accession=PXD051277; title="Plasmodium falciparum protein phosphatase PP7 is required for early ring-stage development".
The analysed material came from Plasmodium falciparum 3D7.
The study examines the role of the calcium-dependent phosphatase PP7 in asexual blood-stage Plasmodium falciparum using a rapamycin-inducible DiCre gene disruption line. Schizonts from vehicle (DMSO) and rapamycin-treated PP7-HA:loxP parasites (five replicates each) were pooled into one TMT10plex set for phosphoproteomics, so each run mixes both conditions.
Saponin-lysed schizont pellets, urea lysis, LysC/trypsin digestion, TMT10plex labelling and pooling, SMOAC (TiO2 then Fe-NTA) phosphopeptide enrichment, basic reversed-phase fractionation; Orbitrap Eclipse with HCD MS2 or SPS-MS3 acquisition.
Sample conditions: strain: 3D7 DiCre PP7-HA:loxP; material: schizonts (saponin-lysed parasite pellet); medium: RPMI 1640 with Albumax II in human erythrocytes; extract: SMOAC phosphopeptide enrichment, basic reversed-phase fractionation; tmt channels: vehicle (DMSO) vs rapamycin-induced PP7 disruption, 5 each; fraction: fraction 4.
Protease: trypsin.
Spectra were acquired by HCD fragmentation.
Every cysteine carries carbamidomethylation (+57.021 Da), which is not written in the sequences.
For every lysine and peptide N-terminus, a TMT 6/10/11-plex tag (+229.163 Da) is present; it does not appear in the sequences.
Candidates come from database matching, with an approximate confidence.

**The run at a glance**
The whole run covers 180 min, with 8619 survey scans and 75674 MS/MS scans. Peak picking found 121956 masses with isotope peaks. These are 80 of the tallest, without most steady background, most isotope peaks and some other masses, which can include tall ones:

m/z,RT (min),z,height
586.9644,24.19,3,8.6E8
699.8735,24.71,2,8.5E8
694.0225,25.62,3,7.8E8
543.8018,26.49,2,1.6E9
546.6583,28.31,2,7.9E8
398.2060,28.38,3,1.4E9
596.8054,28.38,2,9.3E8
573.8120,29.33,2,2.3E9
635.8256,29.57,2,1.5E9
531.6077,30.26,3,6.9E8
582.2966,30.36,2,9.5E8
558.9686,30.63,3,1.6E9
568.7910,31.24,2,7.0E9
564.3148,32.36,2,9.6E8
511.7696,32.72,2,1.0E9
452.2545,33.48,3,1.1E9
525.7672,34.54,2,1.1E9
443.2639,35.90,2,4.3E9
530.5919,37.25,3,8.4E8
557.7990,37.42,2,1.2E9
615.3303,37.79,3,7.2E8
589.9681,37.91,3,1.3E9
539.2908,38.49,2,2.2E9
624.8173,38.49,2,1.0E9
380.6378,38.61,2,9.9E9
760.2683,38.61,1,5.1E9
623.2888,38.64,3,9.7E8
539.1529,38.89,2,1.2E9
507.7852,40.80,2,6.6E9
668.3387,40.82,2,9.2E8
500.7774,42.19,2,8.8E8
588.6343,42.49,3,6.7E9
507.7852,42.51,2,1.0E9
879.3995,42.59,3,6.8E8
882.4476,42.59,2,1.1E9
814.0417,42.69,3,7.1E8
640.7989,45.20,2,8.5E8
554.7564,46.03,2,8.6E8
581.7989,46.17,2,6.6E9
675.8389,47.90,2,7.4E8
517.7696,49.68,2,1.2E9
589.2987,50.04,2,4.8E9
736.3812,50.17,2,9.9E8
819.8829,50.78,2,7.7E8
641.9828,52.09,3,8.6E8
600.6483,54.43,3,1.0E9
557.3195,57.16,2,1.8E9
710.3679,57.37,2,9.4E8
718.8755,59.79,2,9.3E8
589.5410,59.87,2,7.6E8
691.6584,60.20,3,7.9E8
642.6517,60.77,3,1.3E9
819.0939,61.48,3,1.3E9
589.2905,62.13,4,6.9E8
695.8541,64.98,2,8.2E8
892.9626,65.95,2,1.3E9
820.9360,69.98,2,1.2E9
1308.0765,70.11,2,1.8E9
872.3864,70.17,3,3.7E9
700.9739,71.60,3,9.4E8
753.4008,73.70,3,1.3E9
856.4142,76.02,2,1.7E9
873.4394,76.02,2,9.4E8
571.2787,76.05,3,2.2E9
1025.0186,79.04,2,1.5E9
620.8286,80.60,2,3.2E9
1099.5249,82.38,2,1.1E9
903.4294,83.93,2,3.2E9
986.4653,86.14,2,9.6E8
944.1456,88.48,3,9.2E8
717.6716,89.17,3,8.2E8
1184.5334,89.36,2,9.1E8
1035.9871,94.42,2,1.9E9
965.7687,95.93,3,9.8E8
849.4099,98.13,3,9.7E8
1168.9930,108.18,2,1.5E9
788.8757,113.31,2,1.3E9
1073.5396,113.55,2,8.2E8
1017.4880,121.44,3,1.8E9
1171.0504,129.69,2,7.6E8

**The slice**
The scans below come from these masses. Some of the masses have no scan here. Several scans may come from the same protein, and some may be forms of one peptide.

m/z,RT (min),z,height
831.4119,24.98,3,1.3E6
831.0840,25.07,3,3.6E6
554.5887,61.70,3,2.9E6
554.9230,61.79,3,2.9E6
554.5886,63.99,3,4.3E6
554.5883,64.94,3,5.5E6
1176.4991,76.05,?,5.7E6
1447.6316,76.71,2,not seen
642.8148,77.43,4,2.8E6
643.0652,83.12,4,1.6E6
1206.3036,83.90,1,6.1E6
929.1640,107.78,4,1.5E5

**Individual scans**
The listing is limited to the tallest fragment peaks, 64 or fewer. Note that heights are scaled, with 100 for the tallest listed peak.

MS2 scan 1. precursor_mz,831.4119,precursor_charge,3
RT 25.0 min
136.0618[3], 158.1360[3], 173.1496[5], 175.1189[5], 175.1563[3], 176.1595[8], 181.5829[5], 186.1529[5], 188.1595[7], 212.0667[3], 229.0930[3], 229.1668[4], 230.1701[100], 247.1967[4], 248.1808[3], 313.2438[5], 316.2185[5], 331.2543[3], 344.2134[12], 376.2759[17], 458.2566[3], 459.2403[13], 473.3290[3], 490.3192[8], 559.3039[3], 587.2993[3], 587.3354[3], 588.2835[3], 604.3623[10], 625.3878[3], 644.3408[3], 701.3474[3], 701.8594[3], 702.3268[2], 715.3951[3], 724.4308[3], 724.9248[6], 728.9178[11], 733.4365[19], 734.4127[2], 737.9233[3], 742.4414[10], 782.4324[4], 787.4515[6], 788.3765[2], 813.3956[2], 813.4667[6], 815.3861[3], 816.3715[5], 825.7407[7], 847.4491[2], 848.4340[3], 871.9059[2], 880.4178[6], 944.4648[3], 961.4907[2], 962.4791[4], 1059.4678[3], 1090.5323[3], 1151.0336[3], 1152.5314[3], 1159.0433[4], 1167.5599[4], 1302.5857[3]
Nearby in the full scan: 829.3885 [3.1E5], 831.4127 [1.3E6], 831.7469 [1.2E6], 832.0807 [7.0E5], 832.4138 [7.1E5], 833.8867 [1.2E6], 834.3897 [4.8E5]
Peak labels: {"whole tag": 230.1701, "a_1": 316.2185, "b_1": 344.2134, "y_1": 376.2759, "b_2": 459.2403, "y_2": 490.3192, "y_3-NH3": 587.3354, "b_3": 588.2835, "y_3": 604.3623, "b_4": 702.3268, "y_4-H2O": 715.3951, "a_5": 788.3765, "b_5": 816.3715, "precursor-NH3+++": 825.7407, "y_5": 848.4340, "b_11-NH3++": 871.9059, "b_11++": 880.4178, "y_6-H2O": 944.4648, "y_6": 962.4791}
Proposed peptide: NDENNENNKNDENNK
Match confidence: secure
Lower-ranked matches: nothing close
From: glycine--tRNA ligase (PF3D7_1420400, Q8ILP6)

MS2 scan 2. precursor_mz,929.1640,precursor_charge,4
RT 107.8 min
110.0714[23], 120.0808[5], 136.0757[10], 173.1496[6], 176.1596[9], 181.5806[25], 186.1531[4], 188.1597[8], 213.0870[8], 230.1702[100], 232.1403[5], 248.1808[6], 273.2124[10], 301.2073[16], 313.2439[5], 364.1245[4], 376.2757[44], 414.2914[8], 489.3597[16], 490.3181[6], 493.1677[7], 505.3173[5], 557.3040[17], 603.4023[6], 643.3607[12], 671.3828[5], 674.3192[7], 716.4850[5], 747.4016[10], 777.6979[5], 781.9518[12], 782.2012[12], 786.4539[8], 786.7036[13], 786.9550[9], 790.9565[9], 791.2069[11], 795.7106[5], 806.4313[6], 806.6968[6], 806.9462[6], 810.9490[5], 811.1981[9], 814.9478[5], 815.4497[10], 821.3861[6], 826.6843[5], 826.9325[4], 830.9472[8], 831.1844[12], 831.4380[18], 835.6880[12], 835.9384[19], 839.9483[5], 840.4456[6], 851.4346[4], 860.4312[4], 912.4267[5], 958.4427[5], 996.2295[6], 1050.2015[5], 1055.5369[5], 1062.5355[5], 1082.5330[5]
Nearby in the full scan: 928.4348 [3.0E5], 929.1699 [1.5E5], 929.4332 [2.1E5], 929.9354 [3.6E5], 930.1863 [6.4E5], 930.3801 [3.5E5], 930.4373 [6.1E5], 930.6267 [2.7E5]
Peak labels: no assignments
Proposed peptide: no reliable match

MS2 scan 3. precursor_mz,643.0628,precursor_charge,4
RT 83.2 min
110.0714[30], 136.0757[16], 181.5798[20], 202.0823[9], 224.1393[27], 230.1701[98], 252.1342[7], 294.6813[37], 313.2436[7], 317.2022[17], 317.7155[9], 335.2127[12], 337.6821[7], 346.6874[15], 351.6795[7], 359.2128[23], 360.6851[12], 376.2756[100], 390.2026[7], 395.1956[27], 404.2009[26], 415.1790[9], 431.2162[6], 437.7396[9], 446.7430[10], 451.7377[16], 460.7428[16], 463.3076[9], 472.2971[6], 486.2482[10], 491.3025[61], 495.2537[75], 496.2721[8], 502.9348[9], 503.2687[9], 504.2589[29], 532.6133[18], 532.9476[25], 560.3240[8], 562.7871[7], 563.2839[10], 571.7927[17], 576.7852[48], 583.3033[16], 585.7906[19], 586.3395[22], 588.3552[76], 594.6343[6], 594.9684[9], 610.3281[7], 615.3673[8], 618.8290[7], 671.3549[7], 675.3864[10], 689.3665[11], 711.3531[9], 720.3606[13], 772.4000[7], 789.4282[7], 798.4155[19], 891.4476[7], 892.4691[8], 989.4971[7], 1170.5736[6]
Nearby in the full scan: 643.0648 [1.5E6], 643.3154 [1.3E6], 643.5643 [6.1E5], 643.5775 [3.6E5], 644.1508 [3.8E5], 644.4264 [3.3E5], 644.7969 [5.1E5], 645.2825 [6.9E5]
Peak labels: {"immonium H": 110.0714, "immonium Y": 136.0757, "int. NS": 202.0823, "whole tag": 230.1701, "y_3++": 294.6813, "b_4-H2O++": 351.6795, "b_1": 359.2128, "b_4++": 360.6851, "y_1": 376.2756, "b_5-H2O++": 395.1956, "b_5++": 404.2009, "b_6-H2O++": 451.7377, "b_6++": 460.7428, "y_2": 491.3025, "b_7-H2O++": 495.2537, "b_2": 496.2721, "b_7++": 504.2589, "b_8-H2O++": 576.7852, "b_3": 583.3033, "b_8++": 585.7906, "y_3": 588.3552, "y_4": 675.3864, "b_4": 720.3606, "y_5-NH3": 772.4000, "y_5": 789.4282, "b_7-H2O": 989.4971, "b_8": 1170.5736}
Proposed peptide: EHSHSISYIS(ph)SLENSPDK at M+1
Match confidence: uncertain
Lower-ranked matches: EHSHSISYISS(ph)LENSPDK at M+1 - uncertain
From: LisH domain-containing protein, putative (PF3D7_1303400, Q8IET1)

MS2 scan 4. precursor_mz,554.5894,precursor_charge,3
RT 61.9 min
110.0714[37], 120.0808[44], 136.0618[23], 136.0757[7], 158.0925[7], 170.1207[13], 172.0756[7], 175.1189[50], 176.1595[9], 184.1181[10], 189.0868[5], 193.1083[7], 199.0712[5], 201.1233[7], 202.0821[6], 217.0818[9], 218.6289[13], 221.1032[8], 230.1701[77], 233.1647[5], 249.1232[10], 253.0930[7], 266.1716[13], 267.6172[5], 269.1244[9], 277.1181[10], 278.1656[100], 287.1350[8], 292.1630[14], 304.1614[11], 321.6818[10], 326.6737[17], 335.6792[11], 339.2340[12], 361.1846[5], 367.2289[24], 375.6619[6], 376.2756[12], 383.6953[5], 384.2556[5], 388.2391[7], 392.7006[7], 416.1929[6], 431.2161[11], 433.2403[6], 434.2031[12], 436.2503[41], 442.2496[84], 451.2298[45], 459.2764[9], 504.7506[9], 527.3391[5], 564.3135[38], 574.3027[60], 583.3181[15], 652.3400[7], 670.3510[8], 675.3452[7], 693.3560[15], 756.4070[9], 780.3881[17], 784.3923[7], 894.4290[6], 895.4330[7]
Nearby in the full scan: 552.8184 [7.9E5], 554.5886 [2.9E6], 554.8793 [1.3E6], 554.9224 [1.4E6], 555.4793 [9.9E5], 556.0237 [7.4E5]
Peak labels: {"immonium H": 110.0714, "immonium F": 120.0808, "y_1-NH3": 158.0925, "y_1": 175.1189, "b_1++": 184.1181, "int. SE-CO": 189.0868, "int. SE-H2O": 199.0712, "int. SN": 202.0821, "int. SE": 217.0818, "b_2-H3PO4++": 218.6289, "whole tag": 230.1701, "int. FE-CO": 249.1232, "b_2++": 267.6172, "int. FE": 277.1181, "y_2-NH3": 287.1350, "b_3-H3PO4++": 292.1630, "y_2": 304.1614, "b_4-H3PO4++": 335.6792, "a_1": 339.2340, "b_1": 367.2289, "b_4-H2O++": 375.6619, "b_5-H3PO4++": 392.7006, "y_3-NH3": 434.2031, "b_2-H3PO4": 436.2503, "y_3": 451.2298, "y_4": 564.3135, "b_3-H3PO4": 583.3181, "b_4-H3PO4": 670.3510, "y_5-H2O": 675.3452, "y_5": 693.3560, "y_6": 780.3881, "b_5-H3PO4": 784.3923, "y_7": 894.4290, "y_7 isotope": 895.4330}
Proposed peptide: HS(ph)FSNSEIFER
Match confidence: secure
Lower-ranked matches: nothing close
From: Merozoite surface protein P38 (PFS38, Q8I423)

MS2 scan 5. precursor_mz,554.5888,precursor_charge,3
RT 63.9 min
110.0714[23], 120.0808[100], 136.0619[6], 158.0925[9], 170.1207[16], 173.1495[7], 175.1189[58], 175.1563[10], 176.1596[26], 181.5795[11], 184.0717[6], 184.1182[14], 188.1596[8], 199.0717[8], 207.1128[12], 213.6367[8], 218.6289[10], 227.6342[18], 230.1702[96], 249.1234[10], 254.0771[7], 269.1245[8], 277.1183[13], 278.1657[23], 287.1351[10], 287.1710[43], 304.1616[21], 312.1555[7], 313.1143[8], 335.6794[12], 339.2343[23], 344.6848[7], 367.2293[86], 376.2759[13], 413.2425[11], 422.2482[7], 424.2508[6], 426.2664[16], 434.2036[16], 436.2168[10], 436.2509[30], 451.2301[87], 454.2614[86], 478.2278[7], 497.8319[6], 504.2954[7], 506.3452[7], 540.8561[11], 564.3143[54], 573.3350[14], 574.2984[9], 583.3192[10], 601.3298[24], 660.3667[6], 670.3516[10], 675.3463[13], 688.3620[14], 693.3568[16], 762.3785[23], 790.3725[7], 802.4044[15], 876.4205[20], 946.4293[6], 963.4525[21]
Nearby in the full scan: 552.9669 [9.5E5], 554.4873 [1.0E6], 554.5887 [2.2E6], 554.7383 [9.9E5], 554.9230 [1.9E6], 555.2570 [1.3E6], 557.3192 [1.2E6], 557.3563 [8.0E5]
The same precursor as scan 4, but 2 min later. A modification may sit on another residue here, which would move the fragments between the two sites. The peaks in common include scan 4's b_1, b_1++, y_1, y_2, y_3, y_4 and y_5.
Peak labels: {"immonium H": 110.0714, "immonium F": 120.0808, "y_1-NH3": 158.0925, "y_1": 175.1189, "b_1++": 184.1182, "b_2-H2O++": 218.6289, "b_2++": 227.6342, "whole tag": 230.1702, "int. FE-CO": 249.1234, "int. FE": 277.1183, "y_2-NH3": 287.1351, "y_2": 304.1616, "b_4-H2O++": 335.6794, "a_1": 339.2343, "b_4++": 344.6848, "b_1": 367.2293, "a_2": 426.2664, "y_3-NH3": 434.2036, "b_6-H3PO4++": 436.2168, "b_2-H2O": 436.2509, "y_3": 451.2301, "b_2": 454.2614, "y_4": 564.3143, "a_3": 573.3350, "b_3-H2O": 583.3192, "b_3": 601.3298, "a_4": 660.3667, "b_4-H2O": 670.3516, "y_5-H2O": 675.3463, "b_4": 688.3620, "y_5": 693.3568, "y_6-H3PO4": 762.3785, "b_5": 802.4044, "y_7-H3PO4": 876.4205, "y_8-H3PO4": 963.4525}
Proposed peptide: HSFSNS(ph)EIFER
Match confidence: secure
Lower-ranked matches: nothing close
From: Merozoite surface protein P38 (PFS38, Q8I423)

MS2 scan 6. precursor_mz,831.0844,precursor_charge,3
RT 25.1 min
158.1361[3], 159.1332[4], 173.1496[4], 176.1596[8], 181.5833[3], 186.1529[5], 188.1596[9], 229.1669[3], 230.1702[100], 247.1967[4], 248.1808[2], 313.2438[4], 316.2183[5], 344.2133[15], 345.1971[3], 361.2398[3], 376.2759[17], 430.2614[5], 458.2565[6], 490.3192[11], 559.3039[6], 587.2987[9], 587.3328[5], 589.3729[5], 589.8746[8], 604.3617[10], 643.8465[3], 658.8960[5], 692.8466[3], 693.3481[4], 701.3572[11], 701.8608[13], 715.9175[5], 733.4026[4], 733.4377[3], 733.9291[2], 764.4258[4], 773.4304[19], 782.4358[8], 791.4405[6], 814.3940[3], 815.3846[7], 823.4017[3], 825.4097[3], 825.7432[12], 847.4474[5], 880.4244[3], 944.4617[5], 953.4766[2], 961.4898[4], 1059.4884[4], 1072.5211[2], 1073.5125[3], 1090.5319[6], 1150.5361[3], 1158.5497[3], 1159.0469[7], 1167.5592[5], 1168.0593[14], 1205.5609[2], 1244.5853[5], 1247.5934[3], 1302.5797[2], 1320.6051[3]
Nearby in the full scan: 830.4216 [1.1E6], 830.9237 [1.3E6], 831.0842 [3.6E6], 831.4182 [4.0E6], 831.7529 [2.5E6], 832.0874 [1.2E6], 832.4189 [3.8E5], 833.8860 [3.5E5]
Peak labels: {"whole tag": 230.1702, "a_1": 316.2183, "b_1": 344.2133, "y_1": 376.2759, "a_2": 430.2614, "b_2": 458.2565, "y_2": 490.3192, "a_3": 559.3039, "b_3": 587.2987, "y_3-NH3": 587.3328, "y_3": 604.3617, "b_7++": 643.8465, "b_8-NH3++": 692.8466, "b_8++": 701.3572, "b_8++ isotope": 701.8608, "y_4": 733.4026, "b_10-NH3++": 814.3940, "b_5": 815.3846, "precursor-NH3+++": 825.4097, "y_5": 847.4474, "y_6": 961.4898, "y_7-H2O": 1072.5211, "y_7-NH3": 1073.5125, "y_7": 1090.5319, "y_8": 1205.5609, "y_9-NH3": 1302.5797}
Proposed peptide: NNENNKNDENNENNK
Match confidence: secure
Lower-ranked matches: nothing close
From: glycine--tRNA ligase (PF3D7_1420400, Q8ILP6)

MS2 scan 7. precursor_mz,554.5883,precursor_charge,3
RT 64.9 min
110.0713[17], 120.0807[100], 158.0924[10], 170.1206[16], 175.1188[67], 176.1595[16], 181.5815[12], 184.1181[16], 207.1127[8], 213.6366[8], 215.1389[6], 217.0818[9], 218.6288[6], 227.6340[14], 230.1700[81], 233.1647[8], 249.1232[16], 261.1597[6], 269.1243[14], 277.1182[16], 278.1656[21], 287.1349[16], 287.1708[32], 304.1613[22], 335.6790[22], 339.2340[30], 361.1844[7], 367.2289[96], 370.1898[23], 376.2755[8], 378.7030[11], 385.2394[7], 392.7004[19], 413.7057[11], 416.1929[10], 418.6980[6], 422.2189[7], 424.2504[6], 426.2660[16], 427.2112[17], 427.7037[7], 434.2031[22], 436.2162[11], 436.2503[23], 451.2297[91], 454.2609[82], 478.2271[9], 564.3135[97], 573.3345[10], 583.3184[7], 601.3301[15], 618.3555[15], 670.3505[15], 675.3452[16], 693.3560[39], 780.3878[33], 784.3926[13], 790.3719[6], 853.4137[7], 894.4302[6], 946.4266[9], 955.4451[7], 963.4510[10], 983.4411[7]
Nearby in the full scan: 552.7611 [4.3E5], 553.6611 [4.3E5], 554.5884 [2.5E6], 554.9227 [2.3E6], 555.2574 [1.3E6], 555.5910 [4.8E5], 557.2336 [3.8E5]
Same precursor as scan 5. A modification may sit on another residue here, which would move the fragments between the two sites. Shared peaks include that scan's b_2, b_2++, b_3, y_1, y_2, y_3, y_4 and y_5.
Peak labels: {"immonium H": 110.0713, "immonium F": 120.0807, "y_1-NH3": 158.0924, "y_1": 175.1188, "b_1++": 184.1181, "int. SE": 217.0818, "b_2-H2O++": 218.6288, "b_2++": 227.6340, "whole tag": 230.1700, "int. IF-CO": 233.1647, "int. FE-CO": 249.1232, "int. IF": 261.1597, "int. FE": 277.1182, "y_2-NH3": 287.1349, "y_2": 304.1613, "b_4-H3PO4++": 335.6790, "a_1": 339.2340, "b_1": 367.2289, "b_5-H3PO4++": 392.7004, "a_2": 426.2660, "y_3-NH3": 434.2031, "b_6-H3PO4++": 436.2162, "b_2-H2O": 436.2503, "y_3": 451.2297, "b_2": 454.2609, "y_4": 564.3135, "a_3": 573.3345, "b_3-H2O": 583.3184, "b_3": 601.3301, "b_4-H3PO4": 670.3505, "y_5-H2O": 675.3452, "y_5": 693.3560, "y_6": 780.3878, "b_5-H3PO4": 784.3926, "y_7": 894.4302, "y_8-H3PO4": 963.4510}
Proposed peptide: HSFS(ph)NSEIFER
Match confidence: secure
Lower-ranked matches: nothing close
From: Merozoite surface protein P38 (PFS38, Q8I423)

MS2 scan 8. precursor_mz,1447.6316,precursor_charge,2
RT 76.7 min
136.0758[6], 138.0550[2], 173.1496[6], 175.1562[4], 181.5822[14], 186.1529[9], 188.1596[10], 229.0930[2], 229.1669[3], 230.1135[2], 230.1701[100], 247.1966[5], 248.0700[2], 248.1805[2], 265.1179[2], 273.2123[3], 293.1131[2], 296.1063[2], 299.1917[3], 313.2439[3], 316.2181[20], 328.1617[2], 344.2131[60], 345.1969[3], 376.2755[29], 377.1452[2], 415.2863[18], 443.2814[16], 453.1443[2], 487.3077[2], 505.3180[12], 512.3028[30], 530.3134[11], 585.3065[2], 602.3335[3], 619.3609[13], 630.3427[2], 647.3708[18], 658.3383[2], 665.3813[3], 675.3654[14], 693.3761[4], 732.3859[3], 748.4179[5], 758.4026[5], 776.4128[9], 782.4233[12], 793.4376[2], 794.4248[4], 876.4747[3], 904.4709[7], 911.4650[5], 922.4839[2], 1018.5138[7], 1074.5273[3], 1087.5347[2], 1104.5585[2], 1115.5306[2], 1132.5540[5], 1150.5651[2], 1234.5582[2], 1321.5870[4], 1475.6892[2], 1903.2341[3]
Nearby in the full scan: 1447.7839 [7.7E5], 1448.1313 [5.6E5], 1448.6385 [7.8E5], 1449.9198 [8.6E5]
Peak labels: {"immonium Y": 136.0758, "int. NN": 229.0930, "whole tag": 230.1701, "int. SC": 248.0700, "int. YE-CO": 265.1179, "int. YE": 293.1131, "a_1": 316.2181, "int. NNV": 328.1617, "b_1": 344.2131, "y_1": 376.2755, "a_2": 415.2863, "b_2": 443.2814, "int. CYE": 453.1443, "y_2-H2O": 487.3077, "y_2": 505.3180, "b_3-H2O": 512.3028, "b_3": 530.3134, "y_3-NH3": 602.3335, "y_3": 619.3609, "a_4": 665.3813, "b_4-H2O": 675.3654, "b_4": 693.3761, "b_5-H3PO4": 776.4128, "y_4": 782.4233, "b_6-H3PO4": 904.4709, "y_5": 911.4650, "b_7-H3PO4": 1018.5138, "y_6": 1074.5273, "b_8-H3PO4": 1132.5540, "y_7": 1234.5582, "y_8": 1321.5870, "b_11-H3PO4": 1475.6892}
Proposed peptide: NVSYT(ph)QNNVEDSCYEYNEK
Match confidence: favoured
Lower-ranked matches: NVSYTQNNVEDS(ph)CYEYNEK - outside chance
From: LisH domain-containing protein, putative (PF3D7_1303400, Q8IET1)

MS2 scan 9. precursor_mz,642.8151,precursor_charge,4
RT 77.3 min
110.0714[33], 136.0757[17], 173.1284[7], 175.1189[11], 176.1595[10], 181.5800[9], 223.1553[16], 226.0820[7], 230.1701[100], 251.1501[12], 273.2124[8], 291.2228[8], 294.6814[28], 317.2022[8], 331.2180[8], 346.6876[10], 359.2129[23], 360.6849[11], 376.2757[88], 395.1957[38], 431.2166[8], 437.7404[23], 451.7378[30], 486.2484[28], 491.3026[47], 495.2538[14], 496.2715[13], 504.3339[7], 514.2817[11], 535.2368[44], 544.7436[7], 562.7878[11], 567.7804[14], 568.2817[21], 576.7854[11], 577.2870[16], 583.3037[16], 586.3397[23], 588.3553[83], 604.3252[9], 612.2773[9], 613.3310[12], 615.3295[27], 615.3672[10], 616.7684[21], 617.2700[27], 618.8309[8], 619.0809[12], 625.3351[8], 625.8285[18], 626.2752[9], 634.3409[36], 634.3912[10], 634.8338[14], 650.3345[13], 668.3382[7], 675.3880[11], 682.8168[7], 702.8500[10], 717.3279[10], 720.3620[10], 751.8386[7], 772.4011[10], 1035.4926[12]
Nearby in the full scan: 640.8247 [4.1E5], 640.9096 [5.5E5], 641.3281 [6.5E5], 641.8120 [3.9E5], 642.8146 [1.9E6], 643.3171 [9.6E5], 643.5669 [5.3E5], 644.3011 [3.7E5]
Peak labels: {"immonium H": 110.0714, "immonium Y": 136.0757, "whole tag": 230.1701, "y_3++": 294.6814, "a_1": 331.2180, "b_1": 359.2129, "b_4++": 360.6849, "y_1": 376.2757, "b_5-H3PO4++": 395.1957, "b_6-H3PO4++": 451.7378, "y_2": 491.3026, "b_7-H3PO4++": 495.2538, "b_2": 496.2715, "b_7-H2O++": 535.2368, "b_8-H3PO4++": 576.7854, "b_8-H3PO4++ isotope": 577.2870, "b_3": 583.3037, "y_3": 588.3553, "b_8-H2O++": 616.7684, "b_8-H2O++ isotope": 617.2700, "y_4": 675.3880, "b_4": 720.3620, "y_5-NH3": 772.4011}
Proposed peptide: EHSHS(ph)ISYISSLENSPDK
Match confidence: secure
Lower-ranked matches: nothing close
From: LisH domain-containing protein, putative (PF3D7_1303400, Q8IET1)

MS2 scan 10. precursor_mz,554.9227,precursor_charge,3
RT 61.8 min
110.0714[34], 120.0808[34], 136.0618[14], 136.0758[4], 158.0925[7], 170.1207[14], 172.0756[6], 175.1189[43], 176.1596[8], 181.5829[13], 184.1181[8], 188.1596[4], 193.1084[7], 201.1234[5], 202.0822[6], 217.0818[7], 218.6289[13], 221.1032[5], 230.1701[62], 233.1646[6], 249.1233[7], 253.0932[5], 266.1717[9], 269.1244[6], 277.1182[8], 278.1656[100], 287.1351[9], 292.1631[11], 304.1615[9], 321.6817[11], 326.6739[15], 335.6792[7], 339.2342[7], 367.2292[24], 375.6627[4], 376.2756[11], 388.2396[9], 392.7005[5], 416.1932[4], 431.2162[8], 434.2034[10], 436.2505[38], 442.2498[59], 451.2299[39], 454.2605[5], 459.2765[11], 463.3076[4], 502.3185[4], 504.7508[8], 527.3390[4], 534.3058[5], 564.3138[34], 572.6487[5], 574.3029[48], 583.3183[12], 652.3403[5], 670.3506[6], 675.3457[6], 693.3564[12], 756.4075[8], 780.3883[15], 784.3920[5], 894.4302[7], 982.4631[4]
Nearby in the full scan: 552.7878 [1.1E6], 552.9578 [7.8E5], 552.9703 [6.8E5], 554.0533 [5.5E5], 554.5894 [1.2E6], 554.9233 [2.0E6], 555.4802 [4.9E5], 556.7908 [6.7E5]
Peak labels: {"immonium H": 110.0714, "immonium F": 120.0808, "y_1-NH3": 158.0925, "y_1": 175.1189, "b_1++": 184.1181, "int. SN": 202.0822, "int. SE": 217.0818, "b_2-H3PO4++": 218.6289, "whole tag": 230.1701, "int. FE-CO": 249.1233, "int. FE": 277.1182, "y_2-NH3": 287.1351, "b_3-H3PO4++": 292.1631, "y_2": 304.1615, "b_4-H3PO4++": 335.6792, "a_1": 339.2342, "b_1": 367.2292, "b_4-H2O++": 375.6627, "b_5-H3PO4++": 392.7005, "y_3-NH3": 434.2034, "b_2-H3PO4": 436.2505, "y_3": 451.2299, "y_4": 564.3138, "b_3-H3PO4": 583.3183, "b_4-H3PO4": 670.3506, "y_5-H2O": 675.3457, "y_5": 693.3564, "y_6": 780.3883, "b_5-H3PO4": 784.3920, "y_7": 894.4302}
Proposed peptide: HS(ph)FSNSEIFER at M+1
Match confidence: probable
Lower-ranked matches: nothing close
From: Merozoite surface protein P38 (PFS38, Q8I423)

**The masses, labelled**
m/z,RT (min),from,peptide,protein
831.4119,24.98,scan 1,NDENNENNKNDENNK,glycine--tRNA ligase (Q8ILP6)
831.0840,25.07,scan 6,NNENNKNDENNENNK,glycine--tRNA ligase (Q8ILP6)
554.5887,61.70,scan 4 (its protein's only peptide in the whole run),HS(ph)FSNSEIFER,PFS38 (rests on one peptide)
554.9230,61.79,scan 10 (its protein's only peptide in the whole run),HS(ph)FSNSEIFER at M+1,PFS38 (rests on one peptide)
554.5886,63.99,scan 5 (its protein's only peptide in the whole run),HSFSNS(ph)EIFER,PFS38 (rests on one peptide)
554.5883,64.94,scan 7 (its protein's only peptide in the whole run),HSFS(ph)NSEIFER,PFS38 (rests on one peptide)
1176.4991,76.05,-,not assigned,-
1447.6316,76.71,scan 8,NVSYT(ph)QNNVEDSCYEYNEK (site uncertain),"LisH domain-containing protein, putative (Q8IET1)"
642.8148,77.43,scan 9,EHSHS(ph)ISYISSLENSPDK,"LisH domain-containing protein, putative (Q8IET1)"
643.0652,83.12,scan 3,EHSHSISYIS(ph)SLENSPDK at M+1 (site uncertain),"LisH domain-containing protein, putative (Q8IET1)"
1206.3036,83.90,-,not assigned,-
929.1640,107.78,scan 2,not assigned,-

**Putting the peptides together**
- Scans 1 and 6: 2 peptides of glycine--tRNA ligase (PF3D7_1420400, Q8ILP6). These scans cover residues 305-325 of its 889 residues.
- Scans 3, 8 and 9: 2 peptides of LisH domain-containing protein, putative (PF3D7_1303400, Q8IET1). These scans cover residues 692-709 and 970-988 of its 1022 residues.